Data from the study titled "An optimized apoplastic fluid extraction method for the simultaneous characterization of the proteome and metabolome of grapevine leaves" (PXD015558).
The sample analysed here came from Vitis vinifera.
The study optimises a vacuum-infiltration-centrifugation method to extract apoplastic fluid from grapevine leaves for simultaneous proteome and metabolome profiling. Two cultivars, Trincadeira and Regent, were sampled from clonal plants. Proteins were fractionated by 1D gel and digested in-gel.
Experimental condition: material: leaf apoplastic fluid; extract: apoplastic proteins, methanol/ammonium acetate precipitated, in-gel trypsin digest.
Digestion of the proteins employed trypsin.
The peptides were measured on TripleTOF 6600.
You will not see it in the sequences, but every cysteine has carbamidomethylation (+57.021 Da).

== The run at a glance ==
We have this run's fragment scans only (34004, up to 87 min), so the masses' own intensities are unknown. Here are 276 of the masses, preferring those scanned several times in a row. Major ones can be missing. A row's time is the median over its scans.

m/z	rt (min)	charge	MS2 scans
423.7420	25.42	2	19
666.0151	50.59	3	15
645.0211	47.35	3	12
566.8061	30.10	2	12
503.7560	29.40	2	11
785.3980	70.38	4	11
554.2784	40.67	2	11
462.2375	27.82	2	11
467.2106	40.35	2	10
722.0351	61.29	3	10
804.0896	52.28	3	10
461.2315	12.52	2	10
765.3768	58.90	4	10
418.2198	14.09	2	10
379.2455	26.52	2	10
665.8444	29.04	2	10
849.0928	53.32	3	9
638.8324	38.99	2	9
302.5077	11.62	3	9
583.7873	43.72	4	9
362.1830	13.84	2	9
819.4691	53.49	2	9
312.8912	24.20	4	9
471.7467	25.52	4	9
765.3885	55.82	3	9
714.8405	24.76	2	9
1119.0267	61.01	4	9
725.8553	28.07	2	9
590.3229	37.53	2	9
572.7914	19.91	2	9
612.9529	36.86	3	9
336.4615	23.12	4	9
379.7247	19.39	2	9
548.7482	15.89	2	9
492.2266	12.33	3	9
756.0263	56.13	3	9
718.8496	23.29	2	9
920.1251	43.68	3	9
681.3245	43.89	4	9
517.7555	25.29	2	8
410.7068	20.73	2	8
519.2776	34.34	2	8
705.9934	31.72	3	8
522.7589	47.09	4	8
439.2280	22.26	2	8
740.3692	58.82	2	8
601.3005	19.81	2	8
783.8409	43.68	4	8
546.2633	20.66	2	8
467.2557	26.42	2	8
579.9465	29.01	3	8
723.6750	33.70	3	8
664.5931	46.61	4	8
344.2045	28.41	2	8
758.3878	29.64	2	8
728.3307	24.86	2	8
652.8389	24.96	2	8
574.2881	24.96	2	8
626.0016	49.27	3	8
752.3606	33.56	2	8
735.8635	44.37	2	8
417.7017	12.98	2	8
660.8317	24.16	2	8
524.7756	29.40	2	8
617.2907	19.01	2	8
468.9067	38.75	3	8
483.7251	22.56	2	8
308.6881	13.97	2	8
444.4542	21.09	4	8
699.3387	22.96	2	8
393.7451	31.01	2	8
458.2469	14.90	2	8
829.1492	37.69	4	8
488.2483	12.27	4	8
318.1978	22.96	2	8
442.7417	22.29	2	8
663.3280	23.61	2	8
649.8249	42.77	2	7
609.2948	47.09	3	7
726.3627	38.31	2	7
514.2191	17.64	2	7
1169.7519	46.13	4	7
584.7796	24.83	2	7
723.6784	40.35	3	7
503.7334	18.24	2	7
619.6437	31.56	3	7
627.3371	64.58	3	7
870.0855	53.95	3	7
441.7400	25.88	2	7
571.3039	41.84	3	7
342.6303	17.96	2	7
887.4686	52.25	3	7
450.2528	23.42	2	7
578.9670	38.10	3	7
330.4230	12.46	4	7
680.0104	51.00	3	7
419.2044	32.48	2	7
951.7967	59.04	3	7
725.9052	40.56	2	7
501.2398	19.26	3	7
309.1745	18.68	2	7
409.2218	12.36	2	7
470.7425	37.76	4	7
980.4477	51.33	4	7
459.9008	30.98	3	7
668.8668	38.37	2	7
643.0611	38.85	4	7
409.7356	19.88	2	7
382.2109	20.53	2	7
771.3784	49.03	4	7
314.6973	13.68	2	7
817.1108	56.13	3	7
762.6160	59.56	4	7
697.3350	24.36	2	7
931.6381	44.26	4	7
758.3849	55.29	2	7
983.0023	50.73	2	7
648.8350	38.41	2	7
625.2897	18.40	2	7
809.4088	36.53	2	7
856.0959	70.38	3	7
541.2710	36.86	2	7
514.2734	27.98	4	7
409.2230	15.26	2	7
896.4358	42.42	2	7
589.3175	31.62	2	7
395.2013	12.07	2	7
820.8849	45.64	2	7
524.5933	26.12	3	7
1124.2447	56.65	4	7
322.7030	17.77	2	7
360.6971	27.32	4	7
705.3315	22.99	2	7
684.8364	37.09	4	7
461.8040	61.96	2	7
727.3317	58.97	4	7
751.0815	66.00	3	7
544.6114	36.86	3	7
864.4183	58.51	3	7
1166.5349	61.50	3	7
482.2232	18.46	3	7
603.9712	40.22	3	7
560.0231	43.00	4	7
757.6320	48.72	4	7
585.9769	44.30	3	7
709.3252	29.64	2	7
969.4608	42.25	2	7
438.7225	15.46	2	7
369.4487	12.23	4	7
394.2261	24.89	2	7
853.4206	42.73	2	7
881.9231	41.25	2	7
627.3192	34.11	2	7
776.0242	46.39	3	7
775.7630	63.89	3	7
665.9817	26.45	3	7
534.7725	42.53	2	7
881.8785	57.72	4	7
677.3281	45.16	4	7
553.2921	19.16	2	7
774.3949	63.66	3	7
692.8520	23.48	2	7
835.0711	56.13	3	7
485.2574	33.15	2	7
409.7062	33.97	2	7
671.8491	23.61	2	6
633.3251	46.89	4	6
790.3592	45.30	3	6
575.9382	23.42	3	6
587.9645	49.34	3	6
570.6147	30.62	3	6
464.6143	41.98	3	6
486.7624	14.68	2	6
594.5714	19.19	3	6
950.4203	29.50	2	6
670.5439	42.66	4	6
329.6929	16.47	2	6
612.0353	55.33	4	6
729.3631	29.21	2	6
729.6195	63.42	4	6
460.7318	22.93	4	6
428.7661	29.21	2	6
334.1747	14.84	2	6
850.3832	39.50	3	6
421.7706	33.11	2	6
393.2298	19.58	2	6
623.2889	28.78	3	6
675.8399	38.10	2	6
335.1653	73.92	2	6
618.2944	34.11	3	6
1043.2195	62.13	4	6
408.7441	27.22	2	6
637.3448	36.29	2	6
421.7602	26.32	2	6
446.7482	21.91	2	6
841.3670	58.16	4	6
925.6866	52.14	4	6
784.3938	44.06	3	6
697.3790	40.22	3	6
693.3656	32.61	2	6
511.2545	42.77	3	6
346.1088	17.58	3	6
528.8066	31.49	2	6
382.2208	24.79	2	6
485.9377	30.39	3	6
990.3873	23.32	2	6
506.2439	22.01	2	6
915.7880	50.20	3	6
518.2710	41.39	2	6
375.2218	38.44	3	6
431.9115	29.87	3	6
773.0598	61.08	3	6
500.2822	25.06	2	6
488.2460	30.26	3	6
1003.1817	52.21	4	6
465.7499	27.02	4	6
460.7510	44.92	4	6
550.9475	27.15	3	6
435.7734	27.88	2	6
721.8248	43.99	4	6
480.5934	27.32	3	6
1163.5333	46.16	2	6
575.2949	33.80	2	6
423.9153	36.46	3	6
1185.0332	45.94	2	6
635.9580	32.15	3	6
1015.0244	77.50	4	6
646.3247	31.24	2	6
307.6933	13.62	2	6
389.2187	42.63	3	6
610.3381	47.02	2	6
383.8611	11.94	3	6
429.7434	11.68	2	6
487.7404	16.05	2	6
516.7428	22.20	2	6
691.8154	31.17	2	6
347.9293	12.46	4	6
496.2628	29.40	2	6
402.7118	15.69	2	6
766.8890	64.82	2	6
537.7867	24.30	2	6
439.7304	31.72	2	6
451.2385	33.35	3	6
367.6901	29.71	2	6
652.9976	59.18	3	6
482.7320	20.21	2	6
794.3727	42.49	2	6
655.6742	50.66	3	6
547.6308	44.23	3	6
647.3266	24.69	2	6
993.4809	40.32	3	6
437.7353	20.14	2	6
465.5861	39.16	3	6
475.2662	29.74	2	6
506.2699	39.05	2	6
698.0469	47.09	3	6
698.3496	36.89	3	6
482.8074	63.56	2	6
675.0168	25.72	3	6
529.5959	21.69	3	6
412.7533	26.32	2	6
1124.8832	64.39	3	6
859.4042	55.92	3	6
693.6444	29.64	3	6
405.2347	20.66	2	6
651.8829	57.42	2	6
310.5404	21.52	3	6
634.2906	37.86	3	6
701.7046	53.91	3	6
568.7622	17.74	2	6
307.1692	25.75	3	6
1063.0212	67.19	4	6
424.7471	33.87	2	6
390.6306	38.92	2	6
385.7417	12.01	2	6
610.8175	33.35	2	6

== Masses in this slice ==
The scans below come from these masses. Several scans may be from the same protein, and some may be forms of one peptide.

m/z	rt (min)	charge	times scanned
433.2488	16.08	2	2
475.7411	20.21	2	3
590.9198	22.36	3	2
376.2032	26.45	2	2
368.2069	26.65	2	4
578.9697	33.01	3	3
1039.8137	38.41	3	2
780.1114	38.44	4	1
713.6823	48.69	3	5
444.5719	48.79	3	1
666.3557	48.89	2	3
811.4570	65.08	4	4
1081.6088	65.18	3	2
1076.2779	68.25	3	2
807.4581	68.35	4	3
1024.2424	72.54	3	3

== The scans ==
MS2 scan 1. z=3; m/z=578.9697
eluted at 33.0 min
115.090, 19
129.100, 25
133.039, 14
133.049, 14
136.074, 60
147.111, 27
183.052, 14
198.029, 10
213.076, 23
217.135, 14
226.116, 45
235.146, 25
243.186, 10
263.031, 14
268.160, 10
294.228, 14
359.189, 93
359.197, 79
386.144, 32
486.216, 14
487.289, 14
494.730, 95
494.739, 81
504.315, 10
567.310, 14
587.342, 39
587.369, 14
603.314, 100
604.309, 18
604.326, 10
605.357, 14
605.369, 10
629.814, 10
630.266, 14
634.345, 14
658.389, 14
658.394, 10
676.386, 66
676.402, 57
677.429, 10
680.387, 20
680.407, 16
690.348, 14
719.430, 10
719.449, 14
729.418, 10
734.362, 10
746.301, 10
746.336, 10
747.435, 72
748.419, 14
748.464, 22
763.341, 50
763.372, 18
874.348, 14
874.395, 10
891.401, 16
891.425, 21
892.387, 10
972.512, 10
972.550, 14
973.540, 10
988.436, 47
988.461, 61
Suggested sequence: KVYLTAAPQCPFPDK, 99%
From: chitinase (VIT_16s0050g02220, F6H6H8)
Ions assigned: y1 = 147.111 | y3 = 359.189 | y5 = 603.314 | y6 = 763.341 | y7 = 891.401 | y8 = 988.461 | y8++ = 494.730 | b4 = 504.315 | b5 = 605.369 | b6 = 676.402 | b7 = 747.435 | b9 = 972.550 | y1-H2O = 129.100 | y8-NH3++ = 486.216 | b4-NH3 = 487.289 | b6-H2O = 658.394 | b7-H2O = 729.418 | a7 = 719.449 | int. PQ = 226.116 | int. PQC = 386.144 | int. PQCPF = 630.266 | immonium C(cam) = 133.039 | immonium Y = 136.074 | y5 isotope = 604.309 | y5 isotope = 604.326 | b9 isotope = 973.540

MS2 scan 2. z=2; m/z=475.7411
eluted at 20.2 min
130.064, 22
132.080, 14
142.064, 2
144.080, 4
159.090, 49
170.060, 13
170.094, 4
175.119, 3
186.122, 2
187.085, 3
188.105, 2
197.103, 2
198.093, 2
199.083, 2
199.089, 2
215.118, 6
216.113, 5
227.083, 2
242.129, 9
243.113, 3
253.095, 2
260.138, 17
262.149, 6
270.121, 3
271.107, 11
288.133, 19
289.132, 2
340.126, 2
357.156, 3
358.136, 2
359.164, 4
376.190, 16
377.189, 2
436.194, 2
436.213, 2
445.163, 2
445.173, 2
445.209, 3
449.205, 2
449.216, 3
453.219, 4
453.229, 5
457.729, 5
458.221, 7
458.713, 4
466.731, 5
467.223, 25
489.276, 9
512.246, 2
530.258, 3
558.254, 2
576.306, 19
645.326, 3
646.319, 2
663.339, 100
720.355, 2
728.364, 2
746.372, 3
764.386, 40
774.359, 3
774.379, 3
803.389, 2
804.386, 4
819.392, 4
Suggested sequence: WTSSINSR, 99%
From: chitinase (VIT_16s0050g02220, F6H6H8)
Ions assigned: y1 = 175.119 | y2 = 262.149 | y3 = 376.190 | y4 = 489.276 | y5 = 576.306 | y6 = 663.339 | y7 = 764.386 | b2 = 288.133 | y3-NH3 = 359.164 | y6-H2O = 645.326 | y7-H2O = 746.372 | b2-H2O = 270.121 | b3-H2O = 357.156 | a2 = 260.138 | p-H2O++ = 466.731 | p-NH3++ = 467.223 | immonium W = 159.090 | b2 isotope = 289.132 | y3 isotope = 377.189 | y6-H2O isotope = 646.319

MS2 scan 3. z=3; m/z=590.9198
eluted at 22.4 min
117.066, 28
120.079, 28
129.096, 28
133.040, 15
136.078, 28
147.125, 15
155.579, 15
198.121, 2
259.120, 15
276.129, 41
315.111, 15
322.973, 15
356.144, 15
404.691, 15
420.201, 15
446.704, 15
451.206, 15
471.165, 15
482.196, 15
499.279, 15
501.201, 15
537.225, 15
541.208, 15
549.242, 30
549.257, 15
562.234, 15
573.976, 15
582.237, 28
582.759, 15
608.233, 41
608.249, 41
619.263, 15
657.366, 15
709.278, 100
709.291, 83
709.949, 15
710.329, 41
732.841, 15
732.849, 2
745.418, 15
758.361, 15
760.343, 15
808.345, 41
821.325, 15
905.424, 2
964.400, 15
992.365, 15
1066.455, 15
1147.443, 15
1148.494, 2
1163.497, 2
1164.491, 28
Suggested sequence: FQCTAPGSNVCEEGSK, 99%
From: GDSL esterase/lipase (VitviT2T_009661, A0ABY9C6B3)
Ions assigned: y4 = 420.201 | y5 = 549.257 | y6 = 709.278 | y7 = 808.345 | y7++ = 404.691 | y10 = 1066.455 | y11 = 1163.497 | y11++ = 582.237 | b2 = 276.129 | b4 = 537.225 | b5 = 608.249 | y9-NH3 = 992.365 | immonium F = 120.079 | immonium C(cam) = 133.040

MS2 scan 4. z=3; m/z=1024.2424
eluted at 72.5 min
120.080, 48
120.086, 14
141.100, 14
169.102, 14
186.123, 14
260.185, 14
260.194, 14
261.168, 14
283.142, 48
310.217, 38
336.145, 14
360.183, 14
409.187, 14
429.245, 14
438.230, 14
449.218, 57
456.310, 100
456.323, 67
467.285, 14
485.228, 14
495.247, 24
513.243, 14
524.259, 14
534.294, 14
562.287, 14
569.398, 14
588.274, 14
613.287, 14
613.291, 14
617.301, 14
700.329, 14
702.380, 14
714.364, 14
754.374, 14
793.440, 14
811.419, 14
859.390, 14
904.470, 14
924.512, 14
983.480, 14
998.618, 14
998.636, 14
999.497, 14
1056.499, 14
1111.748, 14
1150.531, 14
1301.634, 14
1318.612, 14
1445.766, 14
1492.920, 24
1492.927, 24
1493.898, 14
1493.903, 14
Suggested sequence: IFMGLPASSAAAGSGFIPANVLTSQILPVIK, 90%
From: chitinase (VIT_16s0050g02220, F6H6H8)
Ions assigned: y2 = 260.194 | y4 = 456.323 | y5 = 569.398 | y9 = 998.618 | y10 = 1111.748 | y14 = 1492.920 | b2 = 261.168 | b4 = 449.218 | b5 = 562.287 | b9 = 904.470 | b15 = 1318.612 | int. PAN = 283.142 | int. FIPA = 429.245 | int. PASSAA = 485.228 | immonium F = 120.080 | y14 isotope = 1493.903

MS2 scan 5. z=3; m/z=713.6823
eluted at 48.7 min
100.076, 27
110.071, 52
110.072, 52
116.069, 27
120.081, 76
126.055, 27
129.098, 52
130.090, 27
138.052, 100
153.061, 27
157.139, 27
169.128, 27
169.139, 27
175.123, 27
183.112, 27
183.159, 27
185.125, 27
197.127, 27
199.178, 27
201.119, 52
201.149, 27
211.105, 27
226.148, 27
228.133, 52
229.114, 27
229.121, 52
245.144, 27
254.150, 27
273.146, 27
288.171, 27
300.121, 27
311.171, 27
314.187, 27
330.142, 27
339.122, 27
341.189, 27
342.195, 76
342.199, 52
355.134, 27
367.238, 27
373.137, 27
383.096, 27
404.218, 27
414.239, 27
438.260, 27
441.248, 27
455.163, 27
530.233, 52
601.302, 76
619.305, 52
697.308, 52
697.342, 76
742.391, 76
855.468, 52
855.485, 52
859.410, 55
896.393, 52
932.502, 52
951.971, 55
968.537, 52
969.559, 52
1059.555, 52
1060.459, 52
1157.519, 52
Suggested sequence: none found

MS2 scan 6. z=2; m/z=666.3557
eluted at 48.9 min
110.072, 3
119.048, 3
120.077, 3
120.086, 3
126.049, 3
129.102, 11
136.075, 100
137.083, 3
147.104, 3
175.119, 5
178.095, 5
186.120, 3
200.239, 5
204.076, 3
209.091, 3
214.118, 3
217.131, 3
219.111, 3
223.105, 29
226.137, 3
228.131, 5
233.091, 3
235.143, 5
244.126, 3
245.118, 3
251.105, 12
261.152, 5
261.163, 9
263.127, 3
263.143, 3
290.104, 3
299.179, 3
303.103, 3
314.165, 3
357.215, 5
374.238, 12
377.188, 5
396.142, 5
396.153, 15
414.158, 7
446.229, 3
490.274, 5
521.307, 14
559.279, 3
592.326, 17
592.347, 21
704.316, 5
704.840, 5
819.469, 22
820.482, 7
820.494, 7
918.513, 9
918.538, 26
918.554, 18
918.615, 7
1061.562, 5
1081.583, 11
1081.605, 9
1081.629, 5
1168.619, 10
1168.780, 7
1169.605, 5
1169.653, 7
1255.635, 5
Suggested sequence: YSYVNIAFLNK, 99%
From: chitinase (VIT_16s0050g02220, F6H6H8)
Ions assigned: y2 = 261.152 | y3 = 374.238 | y4 = 521.307 | y5 = 592.347 | y7 = 819.469 | y8 = 918.538 | y9 = 1081.605 | y10 = 1168.619 | b2 = 251.105 | b3 = 414.158 | y1-H2O = 129.102 | y2-NH3 = 244.126 | y3-NH3 = 357.215 | b2-H2O = 233.091 | b3-H2O = 396.153 | a2 = 223.105 | int. VN-CO = 186.120 | int. VN = 214.118 | int. AF = 219.111 | int. NI = 228.131 | int. FL = 261.163 | immonium Y = 136.075 | y7 isotope = 820.482 | y10 isotope = 1169.605

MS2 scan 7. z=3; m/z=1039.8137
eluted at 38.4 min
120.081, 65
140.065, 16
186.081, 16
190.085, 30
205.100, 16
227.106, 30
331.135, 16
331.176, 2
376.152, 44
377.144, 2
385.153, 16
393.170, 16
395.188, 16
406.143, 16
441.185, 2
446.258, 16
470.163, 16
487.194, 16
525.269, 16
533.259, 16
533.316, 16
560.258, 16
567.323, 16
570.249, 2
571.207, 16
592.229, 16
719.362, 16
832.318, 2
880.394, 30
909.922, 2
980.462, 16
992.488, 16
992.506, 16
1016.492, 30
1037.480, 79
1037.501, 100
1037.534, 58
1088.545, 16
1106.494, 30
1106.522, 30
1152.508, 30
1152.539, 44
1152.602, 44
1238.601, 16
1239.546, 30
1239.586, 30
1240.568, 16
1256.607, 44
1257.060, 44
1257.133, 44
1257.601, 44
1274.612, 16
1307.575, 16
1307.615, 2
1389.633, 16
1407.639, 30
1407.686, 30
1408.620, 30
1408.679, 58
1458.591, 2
Suggested sequence: FGNGQTPEINLAGHCNPASN(deam)GCTSVSTGIR, 90%
From: chitinase (VIT_16s0050g02220, F6H6H8)
Ions assigned: y4 = 446.258 | y5 = 533.316 | y9 = 980.462 | y10 = 1037.501 | y11 = 1152.539 | y12 = 1239.546 | y14 = 1407.639 | y17++ = 909.922 | y24++ = 1257.060 | y25++ = 1307.615 | b2 = 205.100 | b4 = 376.152 | y14-H2O = 1389.633 | b5-NH3 = 487.194 | int. GCTS = 406.143 | immonium F = 120.081 | y12 isotope = 1240.568 | y14 isotope = 1408.620

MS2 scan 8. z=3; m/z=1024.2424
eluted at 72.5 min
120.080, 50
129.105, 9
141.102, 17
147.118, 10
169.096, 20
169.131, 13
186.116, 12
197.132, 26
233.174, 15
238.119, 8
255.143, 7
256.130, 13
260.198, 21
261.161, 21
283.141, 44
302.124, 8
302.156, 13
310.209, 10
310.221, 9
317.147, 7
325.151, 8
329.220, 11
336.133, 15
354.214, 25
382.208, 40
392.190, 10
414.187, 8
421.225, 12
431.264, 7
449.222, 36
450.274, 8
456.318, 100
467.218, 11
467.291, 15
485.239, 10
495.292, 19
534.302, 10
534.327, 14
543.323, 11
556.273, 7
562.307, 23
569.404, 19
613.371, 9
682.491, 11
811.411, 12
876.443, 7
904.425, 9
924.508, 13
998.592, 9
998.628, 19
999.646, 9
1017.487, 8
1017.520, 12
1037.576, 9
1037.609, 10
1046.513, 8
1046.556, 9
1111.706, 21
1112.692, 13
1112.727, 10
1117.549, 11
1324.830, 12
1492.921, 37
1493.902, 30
Same precursor as scan 4 and at about the same time. Recurring here: scan 4's b2, b4, y2, y4, y5, y9 and y14.
Suggested sequence: IFMGLPASSAAAGSGFIPANVLTSQILPVIK, 99%
From: chitinase (VIT_16s0050g02220, F6H6H8)
Ions assigned: y1 = 147.118 | y2 = 260.198 | y4 = 456.318 | y5 = 569.404 | y6 = 682.491 | y9 = 998.628 | y10 = 1111.706 | y12 = 1324.830 | y14 = 1492.921 | b2 = 261.161 | b3 = 392.190 | b4 = 449.222 | b5 = 562.307 | b11 = 1046.513 | b12 = 1117.549 | y1-H2O = 129.105 | a4 = 421.225 | int. PA-CO = 141.102 | int. PA = 169.096 | int. PV-CO = 169.131 | int. PV = 197.132 | int. PAS-H2O = 238.119 | int. PAS = 256.130 | int. PAN = 283.141 | int. MGL = 302.156 | int. LPV = 310.209 | int. TSQ = 317.147 | int. FMG = 336.133 | int. PANV = 382.208 | int. PASSAA = 485.239 | int. PANVL = 495.292 | immonium F = 120.080 | y9 isotope = 999.646 | y10 isotope = 1112.692 | y10 isotope = 1112.727 | y14 isotope = 1493.902

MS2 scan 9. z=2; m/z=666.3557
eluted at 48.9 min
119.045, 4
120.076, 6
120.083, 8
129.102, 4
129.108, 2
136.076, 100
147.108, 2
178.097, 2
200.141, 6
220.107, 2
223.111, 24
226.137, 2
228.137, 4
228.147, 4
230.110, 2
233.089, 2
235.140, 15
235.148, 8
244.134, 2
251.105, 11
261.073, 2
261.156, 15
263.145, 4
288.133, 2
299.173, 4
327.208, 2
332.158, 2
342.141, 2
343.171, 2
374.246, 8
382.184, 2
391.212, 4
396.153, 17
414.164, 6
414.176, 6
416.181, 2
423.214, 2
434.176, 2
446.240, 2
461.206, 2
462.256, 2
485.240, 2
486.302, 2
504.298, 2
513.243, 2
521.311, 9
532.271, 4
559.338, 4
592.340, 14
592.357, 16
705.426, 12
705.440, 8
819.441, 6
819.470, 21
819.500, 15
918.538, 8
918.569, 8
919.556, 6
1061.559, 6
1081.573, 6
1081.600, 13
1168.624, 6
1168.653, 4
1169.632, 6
The same precursor as scan 6 and at about the same time. Recurring here: that scan's y2, y3, y4, y5, y7, y8, y9 and y10.
Suggested sequence: YSYVNIAFLNK, 99%
From: chitinase (VIT_16s0050g02220, F6H6H8)
Ions assigned: y1 = 147.108 | y2 = 261.156 | y3 = 374.246 | y4 = 521.311 | y5 = 592.340 | y6 = 705.426 | y7 = 819.470 | y8 = 918.538 | y9 = 1081.600 | y10 = 1168.624 | b2 = 251.105 | b3 = 414.164 | b4 = 513.243 | y1-H2O = 129.102 | y2-NH3 = 244.134 | y4-NH3 = 504.298 | b2-H2O = 233.089 | b3-H2O = 396.153 | a2 = 223.111 | a4 = 485.240 | int. NI-CO = 200.141 | int. NI = 228.137 | int. NIA = 299.173 | int. NIAF = 446.240 | immonium F = 120.083 | immonium Y = 136.076 | y8 isotope = 919.556 | y10 isotope = 1169.632

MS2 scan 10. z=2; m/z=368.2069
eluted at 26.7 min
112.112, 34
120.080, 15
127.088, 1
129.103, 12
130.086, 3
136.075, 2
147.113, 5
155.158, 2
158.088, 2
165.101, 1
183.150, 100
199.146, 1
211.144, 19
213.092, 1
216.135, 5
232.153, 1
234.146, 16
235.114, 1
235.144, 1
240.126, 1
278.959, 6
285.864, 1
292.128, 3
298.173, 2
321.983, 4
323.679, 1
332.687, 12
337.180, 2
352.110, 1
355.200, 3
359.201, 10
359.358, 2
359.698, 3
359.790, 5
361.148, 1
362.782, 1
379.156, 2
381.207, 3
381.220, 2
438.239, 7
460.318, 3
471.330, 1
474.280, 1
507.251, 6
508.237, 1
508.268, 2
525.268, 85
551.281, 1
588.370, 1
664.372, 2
Suggested sequence: no peptide assigned

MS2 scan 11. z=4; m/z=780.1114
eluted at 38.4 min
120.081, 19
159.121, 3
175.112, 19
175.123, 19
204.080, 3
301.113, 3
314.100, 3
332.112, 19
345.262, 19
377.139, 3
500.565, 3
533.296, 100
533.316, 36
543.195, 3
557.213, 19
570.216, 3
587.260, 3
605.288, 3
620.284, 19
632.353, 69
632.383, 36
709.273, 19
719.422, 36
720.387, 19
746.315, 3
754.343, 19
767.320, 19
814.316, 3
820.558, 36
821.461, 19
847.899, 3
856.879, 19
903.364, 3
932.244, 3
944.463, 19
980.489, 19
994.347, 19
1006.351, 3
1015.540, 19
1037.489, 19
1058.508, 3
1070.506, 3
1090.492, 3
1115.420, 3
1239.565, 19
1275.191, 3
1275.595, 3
Suggested sequence: FGNGQTPEINLAGHCNPASN(deam)GCTSVSTGIR, 75%; alternatively FGNGQTPEINLAGHCNPASNGCTSVSTGIR as its M+1 isotope, 5%; alternatively FGNGQTPEINLAGHCN(deam)PASNGCTSVSTGIR, 5%
Deamidation and a 13C precursor both add about 1 Da.
From: chitinase (VIT_16s0050g02220, F6H6H8)
Ions assigned for the leading candidate: y1 = 175.123 | y5 = 533.296 | y6 = 632.383 | y7 = 719.422 | y9 = 980.489 | y10 = 1037.489 | y12 = 1239.565 | y12++ = 620.284 | b6 = 605.288 | b9 = 944.463 | b10 = 1058.508 | b6-H2O = 587.260 | b8-NH3 = 814.316 | immonium F = 120.081

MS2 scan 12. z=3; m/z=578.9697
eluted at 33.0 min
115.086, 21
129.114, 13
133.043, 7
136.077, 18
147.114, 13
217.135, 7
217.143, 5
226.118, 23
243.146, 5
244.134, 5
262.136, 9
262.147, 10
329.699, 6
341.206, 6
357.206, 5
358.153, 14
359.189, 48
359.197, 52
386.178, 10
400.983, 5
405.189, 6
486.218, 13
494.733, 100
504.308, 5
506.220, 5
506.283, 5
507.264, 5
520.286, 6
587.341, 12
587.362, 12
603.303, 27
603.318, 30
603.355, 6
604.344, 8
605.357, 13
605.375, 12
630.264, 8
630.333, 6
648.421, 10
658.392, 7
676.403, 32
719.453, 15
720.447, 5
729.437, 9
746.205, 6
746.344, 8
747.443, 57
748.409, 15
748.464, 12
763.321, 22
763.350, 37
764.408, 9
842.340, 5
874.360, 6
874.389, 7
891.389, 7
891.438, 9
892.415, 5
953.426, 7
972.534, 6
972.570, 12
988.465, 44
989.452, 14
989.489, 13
Same precursor as scan 1 and at about the same time. Shared peaks include that scan's b9, y1, y3, y5, y6, y7, y8 and y8++.
Suggested sequence: KVYLTAAPQCPFPDK, 99%
From: chitinase (VIT_16s0050g02220, F6H6H8)
Ions assigned: y1 = 147.114 | y2 = 262.136 | y3 = 359.189 | y5 = 603.318 | y6 = 763.350 | y7 = 891.389 | y8 = 988.465 | y8++ = 494.733 | b4 = 504.308 | b5 = 605.375 | b6 = 676.403 | b7 = 747.443 | b9 = 972.534 | y2-H2O = 244.134 | y6-NH3 = 746.344 | y7-NH3 = 874.389 | y8-NH3++ = 486.218 | b5-H2O = 587.362 | b6-H2O = 658.392 | b6-H2O++ = 329.699 | b7-H2O = 729.437 | a7 = 719.453 | int. PQ = 226.118 | int. PQCPF = 630.264 | immonium C(cam) = 133.043 | immonium Y = 136.077 | a7 isotope = 720.447 | y8 isotope = 989.452

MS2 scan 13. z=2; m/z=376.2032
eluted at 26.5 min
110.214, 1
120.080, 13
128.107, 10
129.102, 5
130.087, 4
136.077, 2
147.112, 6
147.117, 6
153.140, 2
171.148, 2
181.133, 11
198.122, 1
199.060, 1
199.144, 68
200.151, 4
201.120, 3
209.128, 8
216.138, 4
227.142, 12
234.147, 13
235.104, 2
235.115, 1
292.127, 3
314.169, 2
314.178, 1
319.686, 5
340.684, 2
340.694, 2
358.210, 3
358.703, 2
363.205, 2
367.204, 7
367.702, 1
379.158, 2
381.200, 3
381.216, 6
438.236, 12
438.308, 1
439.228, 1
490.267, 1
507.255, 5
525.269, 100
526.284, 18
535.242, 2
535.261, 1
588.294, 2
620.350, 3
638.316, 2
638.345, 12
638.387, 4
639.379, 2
Suggested sequence: (ac)-ALSGFSK, 85%
From: chitinase (VIT_16s0050g02220, F6H6H8)
Ions assigned: y1 = 147.112 | y2 = 234.147 | y3 = 381.216 | y4 = 438.236 | y5 = 525.269 | y6 = 638.345 | y6++ = 319.686 | b2 = 227.142 | b3 = 314.169 | y1-H2O = 129.102 | y1-NH3 = 130.087 | y2-H2O = 216.138 | y3-H2O = 363.205 | y5-H2O = 507.255 | y6-H2O = 620.350 | b2-H2O = 209.128 | a2 = 199.144 | p-H2O++ = 367.204 | p-NH3++ = 367.702 | int. LS = 201.120 | int. SGF = 292.127 | int. SGFS = 379.158 | immonium F = 120.080 | a2 isotope = 200.151

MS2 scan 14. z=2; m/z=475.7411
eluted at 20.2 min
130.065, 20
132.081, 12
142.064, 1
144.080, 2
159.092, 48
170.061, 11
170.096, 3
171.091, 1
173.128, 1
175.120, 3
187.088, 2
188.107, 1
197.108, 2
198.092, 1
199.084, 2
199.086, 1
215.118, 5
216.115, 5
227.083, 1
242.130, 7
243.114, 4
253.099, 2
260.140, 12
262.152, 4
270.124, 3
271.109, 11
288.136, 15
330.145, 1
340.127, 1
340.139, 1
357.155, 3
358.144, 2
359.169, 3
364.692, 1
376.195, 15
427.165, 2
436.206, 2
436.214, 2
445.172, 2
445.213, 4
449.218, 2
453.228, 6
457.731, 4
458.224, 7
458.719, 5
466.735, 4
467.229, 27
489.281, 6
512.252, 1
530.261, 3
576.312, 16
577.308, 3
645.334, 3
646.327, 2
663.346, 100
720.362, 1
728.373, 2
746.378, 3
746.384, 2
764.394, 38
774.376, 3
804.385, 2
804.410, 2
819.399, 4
The same precursor as scan 2 and at about the same time. The peaks in common include that scan's b2, y1, y2, y3, y4, y5, y6 and y7.
Suggested sequence: WTSSINSR, 99%
From: chitinase (VIT_16s0050g02220, F6H6H8)
Ions assigned: y1 = 175.120 | y2 = 262.152 | y3 = 376.195 | y4 = 489.281 | y5 = 576.312 | y6 = 663.346 | y7 = 764.394 | b2 = 288.136 | y3-NH3 = 359.169 | y6-H2O = 645.334 | y7-H2O = 746.378 | b2-H2O = 270.124 | b3-H2O = 357.155 | a2 = 260.140 | p-H2O++ = 466.735 | p-NH3++ = 467.229 | immonium W = 159.092 | y5 isotope = 577.308 | y6-H2O isotope = 646.327

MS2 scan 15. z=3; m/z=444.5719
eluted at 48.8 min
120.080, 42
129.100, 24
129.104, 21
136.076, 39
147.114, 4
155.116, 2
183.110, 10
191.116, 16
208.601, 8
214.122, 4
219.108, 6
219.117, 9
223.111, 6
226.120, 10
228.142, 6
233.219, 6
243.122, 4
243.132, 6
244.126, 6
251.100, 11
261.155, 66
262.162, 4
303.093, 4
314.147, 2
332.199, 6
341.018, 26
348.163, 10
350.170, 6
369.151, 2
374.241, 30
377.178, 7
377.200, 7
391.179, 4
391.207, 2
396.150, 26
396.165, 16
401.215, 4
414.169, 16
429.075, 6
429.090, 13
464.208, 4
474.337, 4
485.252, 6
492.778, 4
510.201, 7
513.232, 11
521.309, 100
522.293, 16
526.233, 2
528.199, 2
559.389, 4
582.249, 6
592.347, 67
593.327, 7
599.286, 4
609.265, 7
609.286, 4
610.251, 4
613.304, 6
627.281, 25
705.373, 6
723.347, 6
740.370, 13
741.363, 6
The same neutral mass as scan 6, at another charge and at about the same time. Shared peaks include that scan's b2, b3, y2, y3, y4 and y5.
Suggested sequence: YSYVNIAFLNK, 99%
From: chitinase (VIT_16s0050g02220, F6H6H8)
Ions assigned: y1 = 147.114 | y2 = 261.155 | y3 = 374.241 | y4 = 521.309 | y5 = 592.347 | b2 = 251.100 | b3 = 414.169 | b4 = 513.232 | b5 = 627.281 | b6 = 740.370 | y1-H2O = 129.104 | y2-NH3 = 244.126 | b3-H2O = 396.150 | b5-H2O = 609.265 | b5-NH3 = 610.251 | b6-NH3 = 723.347 | a2 = 223.111 | a5 = 599.286 | int. AF-CO = 191.116 | int. VN = 214.122 | int. AF = 219.117 | int. IAF = 332.199 | int. SYV = 350.170 | int. YVN = 377.178 | immonium F = 120.080 | immonium Y = 136.076 | y2 isotope = 262.162 | b6 isotope = 741.363

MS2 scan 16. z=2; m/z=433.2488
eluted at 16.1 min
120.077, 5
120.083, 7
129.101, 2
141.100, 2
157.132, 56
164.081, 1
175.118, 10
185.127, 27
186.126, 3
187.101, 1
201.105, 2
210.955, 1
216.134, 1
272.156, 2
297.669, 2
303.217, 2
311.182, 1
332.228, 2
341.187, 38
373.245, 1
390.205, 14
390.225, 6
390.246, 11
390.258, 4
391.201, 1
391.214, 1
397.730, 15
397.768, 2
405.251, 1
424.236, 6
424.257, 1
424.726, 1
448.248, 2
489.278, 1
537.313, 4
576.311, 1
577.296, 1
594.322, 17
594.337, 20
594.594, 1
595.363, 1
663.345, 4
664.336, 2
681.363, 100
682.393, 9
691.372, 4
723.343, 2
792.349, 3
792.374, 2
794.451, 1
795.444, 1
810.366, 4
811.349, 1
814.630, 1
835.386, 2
Suggested sequence: ALSGFSKR, 98%
From: chitinase (VIT_16s0050g02220, F6H6H8)
Ions assigned: y1 = 175.118 | y2 = 303.217 | y3 = 390.246 | y4 = 537.313 | y5 = 594.337 | y5++ = 297.669 | y6 = 681.363 | y6++ = 341.187 | y7 = 794.451 | y7++ = 397.730 | b2 = 185.127 | b3 = 272.156 | b7 = 691.372 | y5-H2O = 576.311 | y5-NH3 = 577.296 | y6-H2O = 663.345 | y6-NH3 = 664.336 | a2 = 157.132 | p-H2O++ = 424.236 | p-NH3++ = 424.726 | int. SK = 216.134 | immonium F = 120.083 | y7 isotope = 795.444
Looks chimeric with: NVIHGSDSVGSAR, charge 3, m/z 433.55; its peaks: y4 = 390.205 | y5 = 489.278 | b7 = 723.343 | b8 = 810.366 | y9 = 835.386

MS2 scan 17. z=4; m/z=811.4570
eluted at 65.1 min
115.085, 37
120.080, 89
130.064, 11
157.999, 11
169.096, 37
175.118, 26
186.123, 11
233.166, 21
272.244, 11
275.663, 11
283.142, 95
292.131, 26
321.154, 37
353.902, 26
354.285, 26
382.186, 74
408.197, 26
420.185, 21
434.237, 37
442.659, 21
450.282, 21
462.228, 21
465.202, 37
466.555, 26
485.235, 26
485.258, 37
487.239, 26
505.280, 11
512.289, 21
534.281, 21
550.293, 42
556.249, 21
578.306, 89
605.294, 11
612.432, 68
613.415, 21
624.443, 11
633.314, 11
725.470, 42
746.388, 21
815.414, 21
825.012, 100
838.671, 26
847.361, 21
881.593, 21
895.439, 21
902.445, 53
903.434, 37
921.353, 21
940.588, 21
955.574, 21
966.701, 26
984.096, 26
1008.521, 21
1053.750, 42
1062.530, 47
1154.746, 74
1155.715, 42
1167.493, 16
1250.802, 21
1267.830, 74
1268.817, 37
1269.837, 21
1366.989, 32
Suggested sequence: IFM(ox)GLPASSAAAGSGFIPANVLTSQILPVIKR, 90%
From: chitinase (VIT_16s0050g02220, F6H6H8)
Ions assigned: y1 = 175.118 | y5 = 612.432 | y10 = 1154.746 | y11 = 1267.830 | y15++ = 825.012 | b3 = 408.197 | b4 = 465.202 | b5 = 578.306 | b7 = 746.388 | b11 = 1062.530 | y11-NH3 = 1250.802 | b8-H2O = 815.414 | b9-H2O = 902.445 | a2 = 233.166 | int. PAN = 283.142 | int. SGF = 292.131 | int. PASSAA = 485.235 | immonium F = 120.080 | b9-H2O isotope = 903.434 | y11 isotope = 1268.817 | y11 2nd isotope = 1269.837

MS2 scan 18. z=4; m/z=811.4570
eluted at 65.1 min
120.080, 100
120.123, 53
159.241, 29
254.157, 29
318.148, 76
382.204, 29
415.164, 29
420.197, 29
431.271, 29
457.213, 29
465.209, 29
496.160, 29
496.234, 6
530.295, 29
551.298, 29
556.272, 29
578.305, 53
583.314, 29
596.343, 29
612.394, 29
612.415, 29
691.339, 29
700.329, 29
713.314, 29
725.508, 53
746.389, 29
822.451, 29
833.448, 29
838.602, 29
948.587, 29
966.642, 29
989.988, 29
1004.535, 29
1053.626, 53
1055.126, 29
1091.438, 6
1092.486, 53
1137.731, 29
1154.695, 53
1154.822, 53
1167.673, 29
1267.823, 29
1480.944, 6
The same precursor as scan 17 and at about the same time. Recurring here: that scan's b4, b5, b7 and y11.
Suggested sequence: IFM(ox)GLPASSAAAGSGFIPANVLTSQILPVIKR, 90%
From: chitinase (VIT_16s0050g02220, F6H6H8)
Ions assigned: y5 = 612.415 | y6 = 725.508 | y7 = 838.602 | y8 = 966.642 | y10 = 1154.695 | y11 = 1267.823 | y13 = 1480.944 | b4 = 465.209 | b5 = 578.305 | b7 = 746.389 | b8 = 833.448 | y10-NH3 = 1137.731 | int. M(ox)GL = 318.148 | int. PANVLT = 596.343 | immonium F = 120.080

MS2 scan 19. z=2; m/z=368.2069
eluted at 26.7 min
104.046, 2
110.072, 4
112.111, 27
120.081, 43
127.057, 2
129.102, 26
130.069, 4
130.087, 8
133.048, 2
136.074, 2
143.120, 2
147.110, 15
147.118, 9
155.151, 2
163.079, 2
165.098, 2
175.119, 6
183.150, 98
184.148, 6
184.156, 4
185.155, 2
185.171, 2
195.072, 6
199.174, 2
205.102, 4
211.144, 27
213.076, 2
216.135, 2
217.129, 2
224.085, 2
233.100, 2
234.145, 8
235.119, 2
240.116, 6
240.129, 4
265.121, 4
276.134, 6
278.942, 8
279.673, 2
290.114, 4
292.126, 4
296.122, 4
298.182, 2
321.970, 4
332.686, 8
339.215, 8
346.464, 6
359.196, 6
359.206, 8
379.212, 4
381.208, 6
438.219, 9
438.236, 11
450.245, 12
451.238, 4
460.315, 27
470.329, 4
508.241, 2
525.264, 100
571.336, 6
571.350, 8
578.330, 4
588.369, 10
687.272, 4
Compared with scan 13, the neutral mass is about 15.99 Da lighter. Recurring here: that scan's y1, y2, y3, y4 and y5. Moved by the same mass: scan 13's b2 to 211.144, b3 to 298.182.
Suggested sequence: (+26)-ALSGFSK, 75%
From: chitinase (VIT_16s0050g02220, F6H6H8), if the peptide is right
Ions assigned: y1 = 147.110 | y2 = 234.145 | y3 = 381.208 | y4 = 438.236 | y5 = 525.264 | b2 = 211.144 | b3 = 298.182 | y1-H2O = 129.102 | y1-NH3 = 130.087 | y2-H2O = 216.135 | y5-NH3 = 508.241 | a2 = 183.150 | p-H2O++ = 359.196 | int. SGF = 292.126 | immonium F = 120.081 | a2 isotope = 184.156

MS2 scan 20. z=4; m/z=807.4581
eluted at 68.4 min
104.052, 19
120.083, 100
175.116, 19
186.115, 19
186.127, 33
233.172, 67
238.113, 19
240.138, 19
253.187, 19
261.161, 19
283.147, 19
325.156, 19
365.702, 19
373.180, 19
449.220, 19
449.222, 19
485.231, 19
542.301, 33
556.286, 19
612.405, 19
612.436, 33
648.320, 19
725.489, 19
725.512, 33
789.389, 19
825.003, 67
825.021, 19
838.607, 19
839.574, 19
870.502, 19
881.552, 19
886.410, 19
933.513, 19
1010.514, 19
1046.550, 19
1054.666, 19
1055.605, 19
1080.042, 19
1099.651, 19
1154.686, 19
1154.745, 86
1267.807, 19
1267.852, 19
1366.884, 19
Against scan 17, this peptide measures about 16.00 Da lighter. Shared peaks include scan 17's y1, y10, y11 and y15++. Shifted by that mass: that scan's b11 to 1046.550.
Suggested sequence: IFMGLPASSAAAGSGFIPANVLTSQILPVIKR, 90%
From: chitinase (VIT_16s0050g02220, F6H6H8)
Ions assigned: y1 = 175.116 | y5 = 612.405 | y6 = 725.512 | y7 = 838.607 | y10 = 1154.745 | y11 = 1267.807 | y12 = 1366.884 | y15++ = 825.003 | y16++ = 881.552 | y20++ = 1055.605 | b2 = 261.161 | b4 = 449.222 | b11 = 1046.550 | a2 = 233.172 | int. PASSAA = 485.231 | immonium M = 104.052 | immonium F = 120.083

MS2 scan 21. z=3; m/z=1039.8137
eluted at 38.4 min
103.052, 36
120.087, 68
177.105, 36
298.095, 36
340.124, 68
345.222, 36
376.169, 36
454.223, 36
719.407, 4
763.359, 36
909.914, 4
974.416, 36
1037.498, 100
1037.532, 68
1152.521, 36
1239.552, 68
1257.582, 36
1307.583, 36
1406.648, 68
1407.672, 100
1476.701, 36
Same precursor as scan 7 and at about the same time. Shared peaks include that scan's y10, y11, y12 and y17++.
Suggested sequence: FGNGQTPEINLAGHCNPASN(deam)GCTSVSTGIR, 90%
From: chitinase (VIT_16s0050g02220, F6H6H8)
Ions assigned: y3 = 345.222 | y7 = 719.407 | y10 = 1037.498 | y11 = 1152.521 | y12 = 1239.552 | y14 = 1407.672 | y17++ = 909.914 | y25++ = 1307.583 | b4 = 376.169 | y29-H2O++ = 1476.701 | b19-H2O++ = 974.416 | b28-H2O++ = 1406.648 | a2 = 177.105 | int. HC = 298.095 | int. PEIN = 454.223

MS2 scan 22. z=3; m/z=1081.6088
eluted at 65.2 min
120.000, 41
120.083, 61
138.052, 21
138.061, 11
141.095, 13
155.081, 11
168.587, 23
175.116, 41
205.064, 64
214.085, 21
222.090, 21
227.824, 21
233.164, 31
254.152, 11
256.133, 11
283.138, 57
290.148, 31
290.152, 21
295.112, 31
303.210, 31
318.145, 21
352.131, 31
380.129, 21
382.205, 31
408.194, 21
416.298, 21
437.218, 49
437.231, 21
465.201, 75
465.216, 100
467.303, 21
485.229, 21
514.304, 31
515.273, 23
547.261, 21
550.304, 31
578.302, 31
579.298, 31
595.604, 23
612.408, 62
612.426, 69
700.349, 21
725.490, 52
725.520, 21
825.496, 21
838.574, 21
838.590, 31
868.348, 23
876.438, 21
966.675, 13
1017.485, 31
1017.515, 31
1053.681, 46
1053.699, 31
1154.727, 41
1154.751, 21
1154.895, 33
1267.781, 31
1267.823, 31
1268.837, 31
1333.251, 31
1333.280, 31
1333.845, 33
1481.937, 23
Same neutral mass as scan 17, at another charge and at about the same time. Shared peaks include that scan's b3, b5, y1, y5, y10 and y11.
Suggested sequence: IFM(ox)GLPASSAAAGSGFIPANVLTSQILPVIKR, 90%
From: chitinase (VIT_16s0050g02220, F6H6H8)
Ions assigned: y1 = 175.116 | y2 = 303.210 | y3 = 416.298 | y5 = 612.426 | y6 = 725.490 | y7 = 838.590 | y9 = 1053.681 | y10 = 1154.727 | y11 = 1267.823 | y27++ = 1333.251 | b3 = 408.194 | b4 = 465.216 | b5 = 578.302 | b5-CH4SO = 514.304 | a2 = 233.164 | a4 = 437.218 | a5 = 550.304 | int. PAS = 256.133 | int. PAN = 283.138 | int. M(ox)GL = 318.145 | int. FM(ox)G = 352.131 | int. PANV = 382.205 | int. PASSAA = 485.229 | immonium F = 120.083 | y11 isotope = 1268.837

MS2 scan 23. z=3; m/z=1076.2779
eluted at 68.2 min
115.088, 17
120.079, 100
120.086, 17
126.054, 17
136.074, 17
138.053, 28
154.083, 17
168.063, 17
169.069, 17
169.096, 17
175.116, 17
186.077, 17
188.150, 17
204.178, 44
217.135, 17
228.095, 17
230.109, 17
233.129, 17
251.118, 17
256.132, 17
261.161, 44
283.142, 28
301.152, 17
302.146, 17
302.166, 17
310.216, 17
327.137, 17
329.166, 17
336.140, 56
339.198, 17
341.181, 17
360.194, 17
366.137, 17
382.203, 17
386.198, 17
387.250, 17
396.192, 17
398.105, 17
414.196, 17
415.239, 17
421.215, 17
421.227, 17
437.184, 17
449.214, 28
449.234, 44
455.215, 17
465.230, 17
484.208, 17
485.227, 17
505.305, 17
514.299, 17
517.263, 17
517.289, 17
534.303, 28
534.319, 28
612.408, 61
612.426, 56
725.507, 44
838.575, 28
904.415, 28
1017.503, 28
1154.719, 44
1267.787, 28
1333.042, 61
Same neutral mass as scan 20, in a different charge state and at about the same time. Shared peaks include that scan's b2, b4, y1, y6 and y11.
Suggested sequence: IFMGLPASSAAAGSGFIPANVLTSQILPVIKR, 90%
From: chitinase (VIT_16s0050g02220, F6H6H8)
Ions assigned: y1 = 175.116 | y5 = 612.426 | y6 = 725.507 | y7 = 838.575 | y10 = 1154.719 | y11 = 1267.787 | b2 = 261.161 | b4 = 449.214 | b9 = 904.415 | a4 = 421.227 | int. SAA = 230.109 | int. PAN = 283.142 | int. SAAA = 301.152 | int. MGL = 302.146 | int. LTS = 302.166 | int. FMG = 336.140 | int. GLPA = 339.198 | int. PANV = 382.203 | int. PASSA = 414.196 | int. PASSAA = 485.227 | immonium F = 120.079

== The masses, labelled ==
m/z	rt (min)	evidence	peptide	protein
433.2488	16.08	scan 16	ALSGFSKR	chitinase (F6H6H8)
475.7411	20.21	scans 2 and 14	WTSSINSR	chitinase (F6H6H8)
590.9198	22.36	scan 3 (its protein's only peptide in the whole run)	FQCTAPGSNVCEEGSK	GDSL esterase/lipase (A0ABY9C6B3) (rests on one peptide)
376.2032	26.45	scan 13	(ac)-ALSGFSK	chitinase (F6H6H8)
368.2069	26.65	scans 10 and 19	(+26)-ALSGFSK (uncertain)	chitinase (F6H6H8), if the peptide is right
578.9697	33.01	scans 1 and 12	KVYLTAAPQCPFPDK	chitinase (F6H6H8)
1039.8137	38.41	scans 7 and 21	FGNGQTPEINLAGHCNPASN(deam)GCTSVSTGIR	chitinase (F6H6H8)
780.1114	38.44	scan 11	FGNGQTPEINLAGHCNPASN(deam)GCTSVSTGIR (uncertain)	chitinase (F6H6H8)
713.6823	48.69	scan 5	unknown	-
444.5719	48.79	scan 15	YSYVNIAFLNK	chitinase (F6H6H8)
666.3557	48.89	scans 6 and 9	YSYVNIAFLNK	chitinase (F6H6H8)
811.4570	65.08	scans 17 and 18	IFM(ox)GLPASSAAAGSGFIPANVLTSQILPVIKR	chitinase (F6H6H8)
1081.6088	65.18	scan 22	IFM(ox)GLPASSAAAGSGFIPANVLTSQILPVIKR	chitinase (F6H6H8)
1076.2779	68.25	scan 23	IFMGLPASSAAAGSGFIPANVLTSQILPVIKR	chitinase (F6H6H8)
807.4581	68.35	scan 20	IFMGLPASSAAAGSGFIPANVLTSQILPVIKR	chitinase (F6H6H8)
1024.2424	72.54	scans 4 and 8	IFMGLPASSAAAGSGFIPANVLTSQILPVIK	chitinase (F6H6H8)

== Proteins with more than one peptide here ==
- Scans 1, 2, 4, 6, 7, 8, 9, 11, 12, 13, 14, 15, 16, 17, 18, 20, 21, 22 and 23: 8 peptides of chitinase (VIT_16s0050g02220, F6H6H8). These scans cover residues 129-169, 244-251, 254-268 and 309-348 of its 376 residues. Scan 19 may belong here too.